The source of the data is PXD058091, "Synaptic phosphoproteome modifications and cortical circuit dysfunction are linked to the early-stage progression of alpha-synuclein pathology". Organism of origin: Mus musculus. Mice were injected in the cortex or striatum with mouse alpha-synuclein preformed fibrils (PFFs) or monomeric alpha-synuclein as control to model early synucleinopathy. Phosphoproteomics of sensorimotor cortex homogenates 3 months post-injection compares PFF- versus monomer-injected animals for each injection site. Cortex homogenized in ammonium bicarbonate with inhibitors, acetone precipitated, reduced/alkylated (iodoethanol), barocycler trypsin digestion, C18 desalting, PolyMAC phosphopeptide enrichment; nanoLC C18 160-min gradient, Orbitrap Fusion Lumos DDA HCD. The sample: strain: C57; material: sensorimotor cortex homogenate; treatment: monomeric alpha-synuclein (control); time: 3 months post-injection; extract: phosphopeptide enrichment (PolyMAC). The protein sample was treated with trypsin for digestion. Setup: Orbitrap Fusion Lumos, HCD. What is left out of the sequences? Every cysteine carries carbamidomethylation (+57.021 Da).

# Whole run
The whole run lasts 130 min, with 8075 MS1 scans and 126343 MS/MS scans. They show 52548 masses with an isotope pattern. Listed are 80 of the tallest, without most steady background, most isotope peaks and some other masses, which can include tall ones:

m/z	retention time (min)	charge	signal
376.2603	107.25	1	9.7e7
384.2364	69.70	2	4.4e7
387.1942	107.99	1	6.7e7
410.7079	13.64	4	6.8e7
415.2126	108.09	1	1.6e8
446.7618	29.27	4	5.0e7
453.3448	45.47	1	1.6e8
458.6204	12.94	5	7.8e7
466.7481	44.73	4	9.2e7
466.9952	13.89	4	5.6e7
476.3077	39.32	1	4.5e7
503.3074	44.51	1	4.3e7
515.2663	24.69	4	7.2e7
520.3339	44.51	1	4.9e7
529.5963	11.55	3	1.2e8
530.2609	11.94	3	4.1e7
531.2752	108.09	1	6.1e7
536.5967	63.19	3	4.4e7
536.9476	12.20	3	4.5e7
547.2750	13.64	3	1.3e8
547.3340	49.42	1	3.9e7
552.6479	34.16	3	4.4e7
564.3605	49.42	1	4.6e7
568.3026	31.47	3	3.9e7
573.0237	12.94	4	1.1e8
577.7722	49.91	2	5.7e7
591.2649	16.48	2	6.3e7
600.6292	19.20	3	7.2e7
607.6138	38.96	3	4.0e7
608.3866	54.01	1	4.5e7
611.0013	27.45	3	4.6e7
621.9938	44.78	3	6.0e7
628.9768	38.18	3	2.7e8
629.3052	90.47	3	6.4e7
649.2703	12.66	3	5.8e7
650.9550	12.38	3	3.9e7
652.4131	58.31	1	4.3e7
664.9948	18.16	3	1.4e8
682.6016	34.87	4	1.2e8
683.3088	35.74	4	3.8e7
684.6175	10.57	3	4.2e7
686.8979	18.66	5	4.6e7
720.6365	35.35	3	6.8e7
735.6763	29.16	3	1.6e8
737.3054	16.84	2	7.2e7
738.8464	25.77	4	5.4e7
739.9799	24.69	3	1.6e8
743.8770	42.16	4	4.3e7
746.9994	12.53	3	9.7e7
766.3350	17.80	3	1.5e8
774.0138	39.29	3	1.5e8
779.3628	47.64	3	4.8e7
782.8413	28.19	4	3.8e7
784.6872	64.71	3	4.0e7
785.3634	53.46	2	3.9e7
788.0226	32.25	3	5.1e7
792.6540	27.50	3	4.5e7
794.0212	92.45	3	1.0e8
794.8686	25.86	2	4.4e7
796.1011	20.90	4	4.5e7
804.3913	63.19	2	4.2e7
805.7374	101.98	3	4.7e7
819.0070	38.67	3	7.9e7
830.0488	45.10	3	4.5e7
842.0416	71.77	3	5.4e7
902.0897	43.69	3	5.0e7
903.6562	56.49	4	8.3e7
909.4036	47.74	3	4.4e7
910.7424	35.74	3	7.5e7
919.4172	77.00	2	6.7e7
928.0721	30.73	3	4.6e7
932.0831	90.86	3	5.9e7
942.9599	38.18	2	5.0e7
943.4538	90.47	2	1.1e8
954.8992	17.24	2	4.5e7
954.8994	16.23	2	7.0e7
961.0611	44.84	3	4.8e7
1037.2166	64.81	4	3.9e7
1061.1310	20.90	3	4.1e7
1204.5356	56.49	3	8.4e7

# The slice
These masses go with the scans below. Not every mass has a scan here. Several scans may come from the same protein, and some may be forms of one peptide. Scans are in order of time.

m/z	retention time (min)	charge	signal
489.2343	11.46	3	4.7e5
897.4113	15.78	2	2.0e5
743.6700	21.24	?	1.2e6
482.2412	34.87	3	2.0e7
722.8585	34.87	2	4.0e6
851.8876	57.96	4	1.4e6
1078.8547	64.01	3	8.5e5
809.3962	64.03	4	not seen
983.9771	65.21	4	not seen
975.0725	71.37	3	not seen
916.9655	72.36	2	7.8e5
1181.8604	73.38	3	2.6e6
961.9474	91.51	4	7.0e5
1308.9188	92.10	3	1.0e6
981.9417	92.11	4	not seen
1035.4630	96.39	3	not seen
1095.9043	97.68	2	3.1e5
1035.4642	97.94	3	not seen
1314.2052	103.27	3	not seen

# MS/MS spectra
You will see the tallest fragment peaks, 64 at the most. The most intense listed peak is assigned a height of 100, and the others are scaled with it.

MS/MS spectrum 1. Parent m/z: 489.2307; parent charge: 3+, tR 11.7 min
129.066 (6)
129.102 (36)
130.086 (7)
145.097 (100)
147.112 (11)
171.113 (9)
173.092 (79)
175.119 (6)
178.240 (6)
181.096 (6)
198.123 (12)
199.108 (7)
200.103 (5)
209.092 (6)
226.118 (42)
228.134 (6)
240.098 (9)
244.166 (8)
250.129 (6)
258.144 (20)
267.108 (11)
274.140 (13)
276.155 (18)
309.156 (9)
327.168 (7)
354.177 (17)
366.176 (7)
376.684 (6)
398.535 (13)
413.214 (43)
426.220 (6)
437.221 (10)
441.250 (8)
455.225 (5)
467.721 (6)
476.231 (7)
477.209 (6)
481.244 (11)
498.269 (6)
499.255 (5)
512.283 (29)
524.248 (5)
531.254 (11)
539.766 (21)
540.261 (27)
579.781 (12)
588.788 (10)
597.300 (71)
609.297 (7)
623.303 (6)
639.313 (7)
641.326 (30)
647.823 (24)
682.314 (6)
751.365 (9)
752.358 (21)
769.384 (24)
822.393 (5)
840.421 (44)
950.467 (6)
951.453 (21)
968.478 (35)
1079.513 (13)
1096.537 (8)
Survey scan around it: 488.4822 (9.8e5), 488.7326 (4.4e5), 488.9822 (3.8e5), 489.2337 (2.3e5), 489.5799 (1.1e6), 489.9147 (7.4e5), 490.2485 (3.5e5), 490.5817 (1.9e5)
Proposed peptide: EWAKYM(ox)EVHEK [0.99]
From: Tyrosine-protein phosphatase non-receptor type 23 (Ptpn23, Q6PB44)
Labelled peaks:
147.112: y1
276.155: y2
413.214: y3
512.283: y4
641.326: y5
1079.513: y8
540.261: y8++
129.102: y1-H2O
130.086: y1-NH3
258.144: y2-H2O
531.254: y8-H2O++
366.176: internal-EVH

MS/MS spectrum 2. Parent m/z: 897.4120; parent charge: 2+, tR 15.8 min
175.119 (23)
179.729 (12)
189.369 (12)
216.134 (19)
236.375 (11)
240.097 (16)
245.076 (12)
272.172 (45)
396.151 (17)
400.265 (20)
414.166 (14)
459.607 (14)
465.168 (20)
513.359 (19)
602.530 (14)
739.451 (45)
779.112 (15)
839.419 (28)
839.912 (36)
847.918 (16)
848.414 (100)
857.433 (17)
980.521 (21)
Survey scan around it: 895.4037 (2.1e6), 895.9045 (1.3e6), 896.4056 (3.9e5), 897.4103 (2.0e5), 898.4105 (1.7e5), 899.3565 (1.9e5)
Proposed peptide: (pyro)-QQSSSSKGDS(ph)PELKPR [0.90]
From: Disabled homolog 2-interacting protein (Dab2ip, Q3UHC7)
Labelled peaks:
175.119: y1
272.172: y2
400.265: y3
513.359: y4
739.451: y6
240.097: b2
414.166: b4
980.521: y9-H3PO4
396.151: b4-H2O
848.414: parent-H3PO4++
216.134: internal-SK

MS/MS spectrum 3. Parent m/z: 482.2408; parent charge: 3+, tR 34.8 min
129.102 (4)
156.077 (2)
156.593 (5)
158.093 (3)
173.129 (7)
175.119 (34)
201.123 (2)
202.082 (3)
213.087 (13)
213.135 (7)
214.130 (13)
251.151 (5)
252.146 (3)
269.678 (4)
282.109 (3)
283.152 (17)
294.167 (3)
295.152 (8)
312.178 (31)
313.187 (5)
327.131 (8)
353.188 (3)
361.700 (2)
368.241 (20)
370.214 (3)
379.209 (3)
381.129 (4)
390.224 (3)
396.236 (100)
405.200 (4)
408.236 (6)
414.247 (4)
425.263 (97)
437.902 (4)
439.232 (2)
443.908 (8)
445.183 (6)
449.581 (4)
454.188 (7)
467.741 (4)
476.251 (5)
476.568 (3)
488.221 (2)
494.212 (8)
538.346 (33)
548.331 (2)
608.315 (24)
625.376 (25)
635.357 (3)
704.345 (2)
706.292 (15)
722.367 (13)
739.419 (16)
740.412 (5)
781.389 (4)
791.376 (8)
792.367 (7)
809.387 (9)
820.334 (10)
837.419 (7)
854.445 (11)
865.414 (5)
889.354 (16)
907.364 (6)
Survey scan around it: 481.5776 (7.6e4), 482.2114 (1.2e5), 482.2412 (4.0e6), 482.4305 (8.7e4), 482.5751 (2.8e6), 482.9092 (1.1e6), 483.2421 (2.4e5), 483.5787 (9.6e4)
Proposed peptide: RGS(ph)LPDNSILHR [0.99]
From: Sorbin and SH3 domain-containing protein 2 (Sorbs2, Q3UTJ2)
Labelled peaks:
175.119: y1
312.178: y2
156.593: y2++
425.263: y3
213.135: y3++
538.346: y4
269.678: y4++
625.376: y5
739.419: y6
370.214: y6++
854.445: y7
476.251: y8++
214.130: b2
381.129: b3
494.212: b4
706.292: b6
820.334: b7
907.364: b8
454.188: b8++
158.093: y1-NH3
294.167: y2-H2O
295.152: y2-NH3
408.236: y3-NH3
361.700: y6-NH3++
837.419: y7-NH3
467.741: y8-NH3++
283.152: b3-H3PO4
396.236: b4-H3PO4
608.315: b6-H3PO4
809.387: b8-H3PO4
889.354: b8-H2O
405.200: b8-H3PO4++
445.183: b8-H2O++
449.581: parent-H3PO4+++
476.568: parent-NH3+++
173.129: internal-SI-CO
201.123: internal-SI
202.082: internal-NS
213.087: internal-PD
251.151: internal-LH
327.131: internal-PDN

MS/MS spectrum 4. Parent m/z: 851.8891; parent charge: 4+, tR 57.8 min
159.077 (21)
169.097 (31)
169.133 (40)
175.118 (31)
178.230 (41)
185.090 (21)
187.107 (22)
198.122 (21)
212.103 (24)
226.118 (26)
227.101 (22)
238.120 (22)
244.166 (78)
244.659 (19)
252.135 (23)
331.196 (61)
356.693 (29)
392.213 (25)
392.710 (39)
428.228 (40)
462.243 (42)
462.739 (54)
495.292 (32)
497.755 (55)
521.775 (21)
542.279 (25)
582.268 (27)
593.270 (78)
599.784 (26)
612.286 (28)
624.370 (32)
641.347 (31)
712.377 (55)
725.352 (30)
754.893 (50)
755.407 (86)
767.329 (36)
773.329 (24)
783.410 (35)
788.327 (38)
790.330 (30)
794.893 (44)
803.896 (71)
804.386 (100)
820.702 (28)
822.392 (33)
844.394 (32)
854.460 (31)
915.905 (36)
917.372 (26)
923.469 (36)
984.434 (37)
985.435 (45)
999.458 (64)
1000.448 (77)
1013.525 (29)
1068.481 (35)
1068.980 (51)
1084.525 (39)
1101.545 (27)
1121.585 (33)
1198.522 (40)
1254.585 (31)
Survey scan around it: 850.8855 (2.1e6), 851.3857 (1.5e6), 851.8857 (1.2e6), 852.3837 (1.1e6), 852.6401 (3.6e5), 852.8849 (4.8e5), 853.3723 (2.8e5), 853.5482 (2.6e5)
Proposed peptide: RPAASSAAAAS(ph)AAASSPAGGGGEAQELLEHCGVCR [0.75] or RPAASSAAAASAAASS(ph)PAGGGGEAQELLEHCGVCR [0.10]
The doubt is over which residue is modified.
From: Transcription intermediary factor 1-beta (Trim28, Q62318)
Labelled peaks, assuming the first:
175.118: y1
788.327: y6
917.372: y7
641.347: b7
712.377: b8
356.693: b8++
783.410: b9
392.213: b9++
854.460: b10
582.268: b13++
1254.585: y10-H2O
923.469: b11-H3PO4
462.243: b11-H3PO4++
497.755: b12-H3PO4++
226.118: internal-PAG

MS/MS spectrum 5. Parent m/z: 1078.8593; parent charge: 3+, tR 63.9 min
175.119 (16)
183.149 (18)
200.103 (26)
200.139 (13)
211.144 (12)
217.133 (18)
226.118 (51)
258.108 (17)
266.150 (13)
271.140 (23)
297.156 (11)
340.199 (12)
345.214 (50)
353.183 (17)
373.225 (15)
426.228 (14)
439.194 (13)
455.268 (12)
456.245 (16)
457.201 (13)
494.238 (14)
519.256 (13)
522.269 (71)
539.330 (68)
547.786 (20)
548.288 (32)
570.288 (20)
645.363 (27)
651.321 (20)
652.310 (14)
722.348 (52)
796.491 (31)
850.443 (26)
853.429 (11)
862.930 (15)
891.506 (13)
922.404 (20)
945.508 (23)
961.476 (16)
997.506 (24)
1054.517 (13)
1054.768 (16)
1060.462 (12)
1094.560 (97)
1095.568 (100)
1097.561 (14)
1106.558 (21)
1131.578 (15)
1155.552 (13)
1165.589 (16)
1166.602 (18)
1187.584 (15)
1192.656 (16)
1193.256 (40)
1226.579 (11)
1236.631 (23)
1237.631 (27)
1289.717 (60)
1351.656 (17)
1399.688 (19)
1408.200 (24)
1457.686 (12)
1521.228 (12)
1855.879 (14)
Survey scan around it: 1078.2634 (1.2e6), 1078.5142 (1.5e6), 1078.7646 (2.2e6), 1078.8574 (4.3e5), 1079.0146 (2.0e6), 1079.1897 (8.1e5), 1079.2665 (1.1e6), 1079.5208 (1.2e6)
Proposed peptide: GAAAADLLSSS(ph)PESQHGGTQPPGGGQPLLQPTK [0.35] or GAAAADLLS(ph)SSPESQHGGTQPPGGGQPLLQPTK [0.15] or GAAAADLLSS(ph)SPESQHGGTQPPGGGQPLLQPTK [0.15] or GAAAADLLSSSPES(ph)QHGGTQPPGGGQPLLQPTK [0.10]
The doubt is over which residue is modified.
From: Tyrosine-protein phosphatase non-receptor type 23 (Ptpn23, Q6PB44), if the peptide is right
Labelled peaks, assuming the first:
345.214: y3
796.491: y7
1192.656: y12
1289.717: y13
645.363: y13++
200.103: b3
271.140: b4
457.201: b6
570.288: b7
455.268: y4-H2O
456.245: y4-NH3
1097.561: y22-NH3++
439.194: b6-H2O
258.108: internal-AAD
494.238: internal-PPGGGQ

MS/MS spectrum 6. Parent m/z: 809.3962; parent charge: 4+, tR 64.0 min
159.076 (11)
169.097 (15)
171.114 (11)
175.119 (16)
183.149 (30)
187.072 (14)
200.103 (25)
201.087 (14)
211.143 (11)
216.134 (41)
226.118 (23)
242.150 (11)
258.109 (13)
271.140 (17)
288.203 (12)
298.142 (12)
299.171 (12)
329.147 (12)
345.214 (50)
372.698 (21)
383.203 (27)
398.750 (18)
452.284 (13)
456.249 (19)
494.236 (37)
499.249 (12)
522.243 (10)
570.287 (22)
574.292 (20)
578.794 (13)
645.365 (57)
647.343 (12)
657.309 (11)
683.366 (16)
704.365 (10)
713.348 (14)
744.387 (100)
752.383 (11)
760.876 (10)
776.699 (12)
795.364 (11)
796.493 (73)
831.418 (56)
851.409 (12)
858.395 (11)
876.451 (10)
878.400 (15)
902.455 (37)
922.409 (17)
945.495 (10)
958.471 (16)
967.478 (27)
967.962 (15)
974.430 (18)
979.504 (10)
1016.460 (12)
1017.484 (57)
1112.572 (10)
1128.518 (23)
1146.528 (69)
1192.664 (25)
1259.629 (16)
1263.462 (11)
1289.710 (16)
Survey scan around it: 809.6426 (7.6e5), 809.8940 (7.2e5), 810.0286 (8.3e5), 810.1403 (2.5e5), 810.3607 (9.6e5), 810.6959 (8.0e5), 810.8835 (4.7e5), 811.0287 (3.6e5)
Proposed peptide: GAAAADLLSSS(ph)PESQHGGTQPPGGGQPLLQPTK [0.50] or GAAAADLLSSSPES(ph)QHGGTQPPGGGQPLLQPTK [0.10] or GAAAADLLSS(ph)SPESQHGGTQPPGGGQPLLQPTK [0.10] or GAAAADLLS(ph)SSPESQHGGTQPPGGGQPLLQPTK [0.10]
The doubt is over which residue is modified.
From: Tyrosine-protein phosphatase non-receptor type 23 (Ptpn23, Q6PB44)
Labelled peaks, assuming the first:
345.214: y3
796.493: y7
398.750: y7++
1192.664: y12
1289.710: y13
645.365: y13++
200.103: b3
271.140: b4
570.287: b7
683.366: b8
456.249: y4-NH3
752.383: b9-H2O
258.109: internal-AAD
329.147: internal-AAAD
452.284: internal-QPLL
494.236: internal-PPGGGQ

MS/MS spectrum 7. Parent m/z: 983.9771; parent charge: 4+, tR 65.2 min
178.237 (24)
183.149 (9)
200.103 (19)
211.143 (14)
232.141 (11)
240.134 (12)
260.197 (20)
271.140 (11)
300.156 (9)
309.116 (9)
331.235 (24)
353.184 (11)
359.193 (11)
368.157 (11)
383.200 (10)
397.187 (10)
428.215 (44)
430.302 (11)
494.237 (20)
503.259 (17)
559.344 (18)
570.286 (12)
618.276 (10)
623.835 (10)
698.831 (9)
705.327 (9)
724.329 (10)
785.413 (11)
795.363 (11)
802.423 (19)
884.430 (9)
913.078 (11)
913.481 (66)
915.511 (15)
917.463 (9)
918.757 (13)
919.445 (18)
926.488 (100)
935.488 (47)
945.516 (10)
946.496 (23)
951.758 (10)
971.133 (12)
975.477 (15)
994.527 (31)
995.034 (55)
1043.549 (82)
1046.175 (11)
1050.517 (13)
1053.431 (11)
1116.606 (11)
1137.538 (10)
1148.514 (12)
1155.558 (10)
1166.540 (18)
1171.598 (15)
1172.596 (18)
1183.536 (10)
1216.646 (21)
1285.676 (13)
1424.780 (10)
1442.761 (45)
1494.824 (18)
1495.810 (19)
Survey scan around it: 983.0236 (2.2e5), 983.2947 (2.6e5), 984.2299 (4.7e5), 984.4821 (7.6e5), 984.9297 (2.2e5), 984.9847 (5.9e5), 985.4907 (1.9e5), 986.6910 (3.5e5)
Proposed peptide: GAAAADLLSSS(ph)PESQHGGTQPPGGGQPLLQPTKVDAAEGR [0.45] or GAAAADLLS(ph)SSPESQHGGTQPPGGGQPLLQPTKVDAAEGR [0.15] or GAAAADLLSS(ph)SPESQHGGTQPPGGGQPLLQPTKVDAAEGR [0.10] or GAAAADLLSSSPES(ph)QHGGTQPPGGGQPLLQPTKVDAAEGR [0.05]
The doubt is over which residue is modified.
From: Tyrosine-protein phosphatase non-receptor type 23 (Ptpn23, Q6PB44)
Labelled peaks, assuming the first:
232.141: y2
503.259: y5
618.276: y6
946.496: y9
1043.549: y10
1171.598: y11
1494.824: y14
994.527: y20++
200.103: b3
271.140: b4
570.286: b7
300.156: internal-ADL
494.237: internal-PPGGGQ
995.034: y20++ M+1
1172.596: y11 M+1

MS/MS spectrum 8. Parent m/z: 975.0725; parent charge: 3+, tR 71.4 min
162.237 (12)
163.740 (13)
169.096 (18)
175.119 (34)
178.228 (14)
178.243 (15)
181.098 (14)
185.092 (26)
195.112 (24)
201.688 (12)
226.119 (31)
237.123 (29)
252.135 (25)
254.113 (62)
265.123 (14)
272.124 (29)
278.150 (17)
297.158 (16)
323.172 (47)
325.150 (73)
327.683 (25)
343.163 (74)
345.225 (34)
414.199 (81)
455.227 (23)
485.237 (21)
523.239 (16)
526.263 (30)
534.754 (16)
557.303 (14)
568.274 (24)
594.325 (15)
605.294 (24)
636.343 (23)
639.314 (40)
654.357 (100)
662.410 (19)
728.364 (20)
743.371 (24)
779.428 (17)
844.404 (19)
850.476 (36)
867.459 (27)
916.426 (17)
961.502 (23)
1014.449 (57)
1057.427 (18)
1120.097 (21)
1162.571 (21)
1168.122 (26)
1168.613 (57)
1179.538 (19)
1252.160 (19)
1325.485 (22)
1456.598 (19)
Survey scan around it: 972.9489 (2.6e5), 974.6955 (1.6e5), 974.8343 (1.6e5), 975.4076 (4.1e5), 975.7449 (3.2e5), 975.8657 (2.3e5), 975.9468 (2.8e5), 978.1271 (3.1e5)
Proposed peptide: (ac)-AASAAATAAASAATAASAASGS(ph)PGS(ph)GEGSAGGEK [0.45] or (ac)-AASAAATAAASAATAASAASGS(ph)PGSGEGS(ph)AGGEK [0.15] or (ac)-AASAAATAAAS(ph)AATAASAASGSPGS(ph)GEGSAGGEK [0.10] or (ac)-AASAAATAAASAATAASAAS(ph)GSPGS(ph)GEGSAGGEK [0.05]
The doubt is over which residue is modified.
From: Transcription intermediary factor 1-beta (Trim28, Q62318), if the peptide is right
Labelled peaks, assuming the first:
605.294: y7
185.092: b2
272.124: b3
343.163: b4
414.199: b5
485.237: b6
728.364: b9
1014.449: y12-H3PO4
1325.485: y15-H3PO4
254.113: b3-H2O
325.150: b4-H2O
568.274: b7-H2O
639.314: b8-H2O

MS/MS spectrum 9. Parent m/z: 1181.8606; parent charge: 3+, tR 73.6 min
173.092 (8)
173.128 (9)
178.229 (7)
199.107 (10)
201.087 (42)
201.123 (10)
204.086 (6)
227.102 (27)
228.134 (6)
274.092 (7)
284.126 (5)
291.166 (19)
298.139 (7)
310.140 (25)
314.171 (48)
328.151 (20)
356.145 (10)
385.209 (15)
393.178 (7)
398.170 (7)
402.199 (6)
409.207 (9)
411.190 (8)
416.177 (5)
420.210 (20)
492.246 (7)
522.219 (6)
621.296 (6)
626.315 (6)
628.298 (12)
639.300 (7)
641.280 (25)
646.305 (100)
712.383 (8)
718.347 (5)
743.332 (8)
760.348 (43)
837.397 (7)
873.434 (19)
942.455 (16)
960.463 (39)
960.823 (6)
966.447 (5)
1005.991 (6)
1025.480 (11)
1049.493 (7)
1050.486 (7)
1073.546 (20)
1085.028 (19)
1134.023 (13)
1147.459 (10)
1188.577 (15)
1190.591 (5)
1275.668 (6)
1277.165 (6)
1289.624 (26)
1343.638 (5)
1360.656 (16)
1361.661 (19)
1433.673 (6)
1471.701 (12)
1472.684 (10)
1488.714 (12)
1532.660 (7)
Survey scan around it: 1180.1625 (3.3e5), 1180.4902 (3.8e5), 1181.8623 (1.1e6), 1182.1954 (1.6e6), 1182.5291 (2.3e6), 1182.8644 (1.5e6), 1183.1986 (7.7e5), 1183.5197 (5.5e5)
Proposed peptide: AELAPETTET(ph)PVET(ph)PETVQATDLSLNPEEGSK [0.40] or AELAPET(ph)TETPVET(ph)PETVQATDLSLNPEEGSK [0.20] or AELAPETT(ph)ETPVET(ph)PETVQATDLSLNPEEGSK [0.20]
The doubt is over which residue is modified.
From: Proline-rich transmembrane protein 2 (Prrt2, E9PUL5)
Labelled peaks, assuming the first:
291.166: y3
420.210: y4
646.305: y6
760.348: y7
873.434: y8
960.463: y9
1073.546: y10
1188.577: y11
1289.624: y12
1360.656: y13
1488.714: y14
201.087: b2
314.171: b3
385.209: b4
402.199: y4-H2O
628.298: y6-H2O
1343.638: y13-NH3
1471.701: y14-NH3
1025.480: b10-H3PO4
173.092: a2
173.128: internal-TV-CO
199.107: internal-PE-CO
201.123: internal-TV
227.102: internal-PE
228.134: internal-VQ
298.139: internal-APE
310.140: internal-PET-H2O
328.151: internal-PET
356.145: internal-PEE
416.177: internal-QATD
626.315: internal-PETVQA
1361.661: y13 M+1

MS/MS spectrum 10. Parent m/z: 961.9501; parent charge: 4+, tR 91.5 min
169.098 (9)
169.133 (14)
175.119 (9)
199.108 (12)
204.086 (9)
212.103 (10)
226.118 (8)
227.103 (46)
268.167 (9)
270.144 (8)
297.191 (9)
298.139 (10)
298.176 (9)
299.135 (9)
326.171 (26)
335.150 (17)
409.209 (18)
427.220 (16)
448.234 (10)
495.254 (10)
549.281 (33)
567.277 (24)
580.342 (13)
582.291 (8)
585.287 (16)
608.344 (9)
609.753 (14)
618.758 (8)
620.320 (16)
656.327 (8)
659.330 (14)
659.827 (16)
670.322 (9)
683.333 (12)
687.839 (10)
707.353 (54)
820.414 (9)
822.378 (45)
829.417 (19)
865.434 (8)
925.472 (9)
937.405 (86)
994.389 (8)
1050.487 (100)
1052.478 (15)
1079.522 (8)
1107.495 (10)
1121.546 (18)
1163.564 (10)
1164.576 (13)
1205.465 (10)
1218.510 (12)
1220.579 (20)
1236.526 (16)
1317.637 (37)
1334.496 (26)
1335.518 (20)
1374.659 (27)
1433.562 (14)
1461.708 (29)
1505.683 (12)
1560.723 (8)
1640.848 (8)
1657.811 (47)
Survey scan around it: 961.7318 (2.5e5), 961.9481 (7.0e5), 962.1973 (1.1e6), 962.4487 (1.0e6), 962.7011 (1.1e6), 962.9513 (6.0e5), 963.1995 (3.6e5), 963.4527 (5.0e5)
Proposed peptide: LAS(ph)PSGSTSS(ph)GLEVVAPEVTSAPVSGPGILDDSATICR [0.25] or LAS(ph)PSGSTS(ph)SGLEVVAPEVTSAPVSGPGILDDSATICR [0.20] or LASPS(ph)GSTSS(ph)GLEVVAPEVTSAPVSGPGILDDSATICR [0.10] or LASPS(ph)GSTS(ph)SGLEVVAPEVTSAPVSGPGILDDSATICR [0.05]
The doubt is over which residue is modified.
From: Transcription intermediary factor 1-beta (Trim28, Q62318), if the peptide is right
Labelled peaks, assuming the first:
175.119: y1
335.150: y2
448.234: y3
549.281: y4
620.320: y5
707.353: y6
822.378: y7
937.405: y8
1050.487: y9
1163.564: y10
582.291: y10++
1220.579: y11
1317.637: y12
659.330: y12++
1374.659: y13
687.839: y13++
1461.708: y14
1657.811: y16
829.417: y16++
1121.546: y22++
1205.465: b12
1334.496: b13
1433.562: b14
820.414: y16-H2O++
495.254: b6-H3PO4
683.333: b8-H3PO4
994.389: b11-H3PO4
1236.526: b13-H3PO4
1505.683: b16-H3PO4
169.098: internal-AP
199.108: internal-PE-CO
212.103: internal-GPG
227.103: internal-PE
268.167: internal-VAP
298.139: internal-APE
299.135: internal-SGPG
326.171: internal-PEV
427.220: internal-PEVT
585.287: internal-PEVTSA
659.827: y12++ M+1
1164.576: y10 M+1

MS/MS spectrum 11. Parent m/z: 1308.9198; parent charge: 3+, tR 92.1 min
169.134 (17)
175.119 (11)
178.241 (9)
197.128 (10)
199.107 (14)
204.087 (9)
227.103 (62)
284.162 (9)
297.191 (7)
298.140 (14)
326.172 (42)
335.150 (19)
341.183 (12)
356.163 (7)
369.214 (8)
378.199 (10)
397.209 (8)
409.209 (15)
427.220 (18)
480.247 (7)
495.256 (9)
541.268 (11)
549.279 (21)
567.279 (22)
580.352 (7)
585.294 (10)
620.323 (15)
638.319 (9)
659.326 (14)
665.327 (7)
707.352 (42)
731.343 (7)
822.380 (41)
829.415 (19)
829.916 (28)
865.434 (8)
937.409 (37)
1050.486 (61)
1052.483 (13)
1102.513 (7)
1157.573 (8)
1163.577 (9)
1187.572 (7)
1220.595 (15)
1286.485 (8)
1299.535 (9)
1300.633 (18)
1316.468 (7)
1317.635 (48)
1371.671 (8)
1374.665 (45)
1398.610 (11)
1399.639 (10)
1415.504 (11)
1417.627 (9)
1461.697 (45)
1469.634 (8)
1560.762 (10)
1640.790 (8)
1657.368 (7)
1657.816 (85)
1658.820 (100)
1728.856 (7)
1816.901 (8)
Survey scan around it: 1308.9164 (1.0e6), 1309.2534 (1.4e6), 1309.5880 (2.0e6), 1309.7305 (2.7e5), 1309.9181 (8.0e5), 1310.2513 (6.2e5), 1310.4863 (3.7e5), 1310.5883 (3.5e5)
Proposed peptide: LASPS(ph)GS(ph)TSS(ph)GLEVVAPEVTSAPVSGPGILDDSATICR [0.15] or LASPS(ph)GS(ph)TS(ph)SGLEVVAPEVTSAPVSGPGILDDSATICR [0.10] or LAS(ph)PSGS(ph)T(ph)SSGLEVVAPEVTSAPVSGPGILDDSATICR [0.10] or LASPS(ph)GST(ph)SS(ph)GLEVVAPEVTSAPVSGPGILDDSATICR [0.10]
The doubt is over which residue is modified.
From: Transcription intermediary factor 1-beta (Trim28, Q62318), if the peptide is right
Labelled peaks, assuming the first:
175.119: y1
335.150: y2
549.279: y4
620.323: y5
707.352: y6
822.380: y7
937.409: y8
1050.486: y9
1163.577: y10
1220.595: y11
1317.635: y12
659.326: y12++
1374.665: y13
1461.697: y14
731.343: y14++
1560.762: y15
1657.816: y16
829.415: y16++
1728.856: y17
369.214: b4
1300.633: y12-NH3
1640.790: y16-NH3
495.256: b6-H3PO4
1316.468: b13-H3PO4
169.134: internal-PV-CO
197.128: internal-PV
199.107: internal-PE-CO
227.103: internal-PE
284.162: internal-PVS
298.140: internal-APE
326.172: internal-PEV
341.183: internal-PVSG
397.209: internal-VAPE
427.220: internal-PEVT
829.916: y16++ M+1
1658.820: y16 M+1

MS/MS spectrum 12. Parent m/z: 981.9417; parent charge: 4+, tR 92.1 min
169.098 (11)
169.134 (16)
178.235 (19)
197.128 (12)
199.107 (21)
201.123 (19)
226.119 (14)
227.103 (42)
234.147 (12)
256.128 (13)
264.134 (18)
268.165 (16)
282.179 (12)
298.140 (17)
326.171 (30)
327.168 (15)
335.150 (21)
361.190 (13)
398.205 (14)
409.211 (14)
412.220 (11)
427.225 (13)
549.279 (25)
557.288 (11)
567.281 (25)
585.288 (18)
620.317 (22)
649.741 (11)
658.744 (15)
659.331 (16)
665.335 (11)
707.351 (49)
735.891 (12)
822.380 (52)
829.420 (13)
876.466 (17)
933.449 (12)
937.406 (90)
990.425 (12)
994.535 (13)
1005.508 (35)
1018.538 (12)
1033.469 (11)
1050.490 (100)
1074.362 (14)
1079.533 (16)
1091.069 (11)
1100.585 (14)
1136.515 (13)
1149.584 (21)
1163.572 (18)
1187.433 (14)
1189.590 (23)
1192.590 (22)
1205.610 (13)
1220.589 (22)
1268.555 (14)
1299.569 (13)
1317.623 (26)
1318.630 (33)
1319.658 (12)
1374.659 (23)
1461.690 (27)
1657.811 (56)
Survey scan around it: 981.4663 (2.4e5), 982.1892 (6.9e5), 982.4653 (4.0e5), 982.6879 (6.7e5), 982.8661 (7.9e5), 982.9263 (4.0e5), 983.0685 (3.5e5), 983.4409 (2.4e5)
Proposed peptide: LAS(ph)PS(ph)GSTSS(ph)GLEVVAPEVTSAPVSGPGILDDSATICR [0.15] or LAS(ph)PSGS(ph)TSS(ph)GLEVVAPEVTSAPVSGPGILDDSATICR [0.15] or LAS(ph)PS(ph)GSTS(ph)SGLEVVAPEVTSAPVSGPGILDDSATICR [0.10] or LAS(ph)PS(ph)GS(ph)TSSGLEVVAPEVTSAPVSGPGILDDSATICR [0.10]
The doubt is over which residue is modified.
From: Transcription intermediary factor 1-beta (Trim28, Q62318), if the peptide is right
Labelled peaks, assuming the first:
335.150: y2
549.279: y4
620.317: y5
707.351: y6
822.380: y7
937.406: y8
1050.490: y9
1163.572: y10
1220.589: y11
1317.623: y12
659.331: y12++
1374.659: y13
1461.690: y14
1657.811: y16
829.420: y16++
1033.469: y9-NH3
1074.362: b11-H3PO4
1187.433: b12-H3PO4
169.098: internal-AP
169.134: internal-PV-CO
197.128: internal-PV
199.107: internal-PE-CO
201.123: internal-VT
227.103: internal-PE
256.128: internal-SAP
268.165: internal-VAP
298.140: internal-APE
326.171: internal-PEV
585.288: internal-PEVTSA
1318.630: y12 M+1

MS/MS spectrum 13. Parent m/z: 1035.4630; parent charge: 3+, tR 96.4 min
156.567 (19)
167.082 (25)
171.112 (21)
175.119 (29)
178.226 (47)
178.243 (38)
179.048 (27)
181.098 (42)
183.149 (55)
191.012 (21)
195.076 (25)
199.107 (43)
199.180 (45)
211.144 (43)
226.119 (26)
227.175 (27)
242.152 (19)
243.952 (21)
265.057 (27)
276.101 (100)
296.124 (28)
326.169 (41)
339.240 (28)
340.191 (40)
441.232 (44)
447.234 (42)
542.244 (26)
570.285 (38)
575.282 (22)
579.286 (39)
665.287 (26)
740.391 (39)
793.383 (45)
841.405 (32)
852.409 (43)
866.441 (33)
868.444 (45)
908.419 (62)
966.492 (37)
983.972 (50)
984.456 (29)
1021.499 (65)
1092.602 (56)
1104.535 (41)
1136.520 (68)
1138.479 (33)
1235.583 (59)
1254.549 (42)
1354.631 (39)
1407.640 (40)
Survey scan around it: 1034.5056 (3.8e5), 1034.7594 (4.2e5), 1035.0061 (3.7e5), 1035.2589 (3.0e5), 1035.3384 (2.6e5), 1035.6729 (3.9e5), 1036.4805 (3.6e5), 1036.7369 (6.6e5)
Proposed peptide: KPIT(ph)PDLLMTPS(ph)DQGDVDLDVDFAADR [0.40] or KPIT(ph)PDLLMT(ph)PSDQGDVDLDVDFAADR [0.35] or KPITPDLLMT(ph)PS(ph)DQGDVDLDVDFAADR [0.15]
The doubt is over which residue is modified.
From: Sodium-dependent proline transporter (Slc6a7, Q6PGE7)
Labelled peaks, assuming the first:
175.119: y1
181.098: y3++
579.286: y5
793.383: y7
908.419: y8
1021.499: y9
1136.520: y10
1235.583: y11
1407.640: y13
339.240: b3
1092.602: b10-H3PO4
1254.549: b22-H2O++
326.169: internal-PDL

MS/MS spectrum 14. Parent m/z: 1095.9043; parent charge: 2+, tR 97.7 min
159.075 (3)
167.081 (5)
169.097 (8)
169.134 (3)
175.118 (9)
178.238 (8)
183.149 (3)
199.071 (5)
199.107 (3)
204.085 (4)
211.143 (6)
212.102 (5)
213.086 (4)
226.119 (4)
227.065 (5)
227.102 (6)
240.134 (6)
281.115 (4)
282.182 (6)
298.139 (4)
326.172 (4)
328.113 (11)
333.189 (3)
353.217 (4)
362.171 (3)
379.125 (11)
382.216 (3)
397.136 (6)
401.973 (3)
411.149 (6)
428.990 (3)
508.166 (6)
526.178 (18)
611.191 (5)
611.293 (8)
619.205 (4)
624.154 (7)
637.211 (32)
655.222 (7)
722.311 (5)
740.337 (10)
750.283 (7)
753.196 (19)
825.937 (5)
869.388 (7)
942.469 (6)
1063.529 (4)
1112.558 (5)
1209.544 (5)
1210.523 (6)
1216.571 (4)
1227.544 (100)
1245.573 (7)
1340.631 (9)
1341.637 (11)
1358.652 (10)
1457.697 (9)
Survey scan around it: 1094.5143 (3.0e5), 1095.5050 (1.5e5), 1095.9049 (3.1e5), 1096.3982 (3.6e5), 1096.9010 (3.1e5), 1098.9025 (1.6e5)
Proposed peptide: (ac)-S(ph)DTS(ph)EEIPNFEEMFASR [0.85] or (ac)-SDT(ph)S(ph)EEIPNFEEMFASR [0.10]
The doubt is over which residue is modified.
From: RNA guanine-N7 methyltransferase activating subunit (Ramac, Q9CQY2)
Labelled peaks, assuming the first:
175.118: y1
333.189: y3
611.293: y5
740.337: y6
869.388: y7
1227.544: y10
1340.631: y11
1209.544: y10-H2O
1210.523: y10-NH3
227.065: b2-H3PO4
328.113: b3-H3PO4
624.154: b5-H3PO4
753.196: b6-H3PO4
159.075: internal-AS
183.149: internal-IP-CO
211.143: internal-IP
212.102: internal-PN
1341.637: y11 M+1

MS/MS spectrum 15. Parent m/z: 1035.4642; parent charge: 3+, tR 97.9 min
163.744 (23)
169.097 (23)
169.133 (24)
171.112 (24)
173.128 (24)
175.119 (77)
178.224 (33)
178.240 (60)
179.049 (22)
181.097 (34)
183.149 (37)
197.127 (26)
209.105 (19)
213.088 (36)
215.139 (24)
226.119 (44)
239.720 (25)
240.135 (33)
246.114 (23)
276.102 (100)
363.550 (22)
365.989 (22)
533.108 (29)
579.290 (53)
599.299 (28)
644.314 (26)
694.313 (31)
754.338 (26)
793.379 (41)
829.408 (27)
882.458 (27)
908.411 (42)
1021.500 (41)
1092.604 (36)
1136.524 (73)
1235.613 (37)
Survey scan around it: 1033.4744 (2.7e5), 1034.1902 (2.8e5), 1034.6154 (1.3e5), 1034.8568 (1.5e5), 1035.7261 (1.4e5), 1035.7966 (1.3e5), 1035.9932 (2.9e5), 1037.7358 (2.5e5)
Proposed peptide: KPIT(ph)PDLLMTPS(ph)DQGDVDLDVDFAADR [0.45] or KPIT(ph)PDLLMT(ph)PSDQGDVDLDVDFAADR [0.25] or KPITPDLLMT(ph)PS(ph)DQGDVDLDVDFAADR [0.20]
The doubt is over which residue is modified.
From: Sodium-dependent proline transporter (Slc6a7, Q6PGE7)
Labelled peaks, assuming the first:
175.119: y1
181.097: y3++
579.290: y5
694.313: y6
793.379: y7
908.411: y8
1021.500: y9
1136.524: y10
1235.613: y11
644.314: b11++
599.299: b5-H2O
1092.604: b10-H3PO4
213.088: internal-PD

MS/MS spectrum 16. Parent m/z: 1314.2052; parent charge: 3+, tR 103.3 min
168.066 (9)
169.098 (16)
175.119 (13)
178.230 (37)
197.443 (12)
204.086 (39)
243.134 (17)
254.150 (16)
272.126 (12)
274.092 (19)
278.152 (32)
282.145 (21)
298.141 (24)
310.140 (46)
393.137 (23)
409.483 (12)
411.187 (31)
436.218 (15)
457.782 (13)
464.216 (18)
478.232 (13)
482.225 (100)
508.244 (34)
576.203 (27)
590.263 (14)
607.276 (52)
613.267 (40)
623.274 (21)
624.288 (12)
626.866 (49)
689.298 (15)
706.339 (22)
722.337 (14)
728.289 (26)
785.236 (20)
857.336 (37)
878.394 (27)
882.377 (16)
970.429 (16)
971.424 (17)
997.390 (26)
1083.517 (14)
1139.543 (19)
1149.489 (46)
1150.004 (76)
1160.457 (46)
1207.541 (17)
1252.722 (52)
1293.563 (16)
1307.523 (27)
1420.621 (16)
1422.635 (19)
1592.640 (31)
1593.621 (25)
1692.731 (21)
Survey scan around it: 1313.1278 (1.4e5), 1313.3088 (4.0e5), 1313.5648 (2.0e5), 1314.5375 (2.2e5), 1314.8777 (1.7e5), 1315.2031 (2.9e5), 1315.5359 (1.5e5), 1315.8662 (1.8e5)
Proposed peptide: (pyro)-QGLEAMDEILS(ph)S(ph)PEPPDPAEVGDLFYDCVDTEMK [0.99]
From: Secernin-1 (Scrn1, Q9CZC8)
Labelled peaks:
278.152: y2
508.244: y4
623.274: y5
722.337: y6
882.377: y7
997.390: y8
1160.457: y9
1307.523: y10
1420.621: y11
1592.640: y13
1149.489: y20++
282.145: b3
411.187: b4
482.225: b5
613.267: b6
728.289: b7
857.336: b8
970.429: b9
1083.517: b10
464.216: b5-H2O
254.150: a3
169.098: internal-PA
243.134: internal-LE
272.126: internal-VGD
298.141: internal-PAE
310.140: internal-PPD
478.232: internal-PPDPA
607.276: internal-PPDPAE
971.424: b9 M+1

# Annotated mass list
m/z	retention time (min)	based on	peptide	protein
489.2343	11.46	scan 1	EWAKYM(ox)EVHEK	Ptpn23
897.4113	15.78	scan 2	(pyro)-QQSSSSKGDS(ph)PELKPR	Dab2ip
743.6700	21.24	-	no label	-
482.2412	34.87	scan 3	RGS(ph)LPDNSILHR	Sorbs2
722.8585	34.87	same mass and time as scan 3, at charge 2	RGS(ph)LPDNSILHR	Sorbs2
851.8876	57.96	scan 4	RPAASSAAAAS(ph)AAASSPAGGGGEAQELLEHCGVCR (site uncertain)	Trim28
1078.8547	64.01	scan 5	GAAAADLLSSS(ph)PESQHGGTQPPGGGQPLLQPTK (only a guess)	Ptpn23, if the peptide is right
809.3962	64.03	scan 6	GAAAADLLSSS(ph)PESQHGGTQPPGGGQPLLQPTK (site uncertain)	Ptpn23
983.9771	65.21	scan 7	GAAAADLLSSS(ph)PESQHGGTQPPGGGQPLLQPTKVDAAEGR (site uncertain)	Ptpn23
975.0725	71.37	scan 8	(ac)-AASAAATAAASAATAASAASGS(ph)PGS(ph)GEGSAGGEK (only a guess)	Trim28, if the peptide is right
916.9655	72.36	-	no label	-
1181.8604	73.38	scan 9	AELAPETTET(ph)PVET(ph)PETVQATDLSLNPEEGSK (site uncertain)	Prrt2
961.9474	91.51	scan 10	LAS(ph)PSGSTSS(ph)GLEVVAPEVTSAPVSGPGILDDSATICR (only a guess)	Trim28, if the peptide is right
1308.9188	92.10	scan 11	LASPS(ph)GS(ph)TSS(ph)GLEVVAPEVTSAPVSGPGILDDSATICR (only a guess)	Trim28, if the peptide is right
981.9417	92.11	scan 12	LAS(ph)PS(ph)GSTSS(ph)GLEVVAPEVTSAPVSGPGILDDSATICR (only a guess)	Trim28, if the peptide is right
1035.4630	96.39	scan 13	KPIT(ph)PDLLMTPS(ph)DQGDVDLDVDFAADR (site uncertain)	Slc6a7
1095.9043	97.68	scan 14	(ac)-S(ph)DTS(ph)EEIPNFEEMFASR (site uncertain)	Ramac
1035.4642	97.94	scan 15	KPIT(ph)PDLLMTPS(ph)DQGDVDLDVDFAADR (site uncertain)	Slc6a7
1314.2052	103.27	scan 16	(pyro)-QGLEAMDEILS(ph)S(ph)PEPPDPAEVGDLFYDCVDTEMK	Scrn1

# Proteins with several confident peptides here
- Scans 1, 6 and 7: 3 peptides of Tyrosine-protein phosphatase non-receptor type 23 (Ptpn23, Q6PB44). These scans cover residues 499-509 and 1169-1208 of its 1692 residues. Scan 5 may belong here too.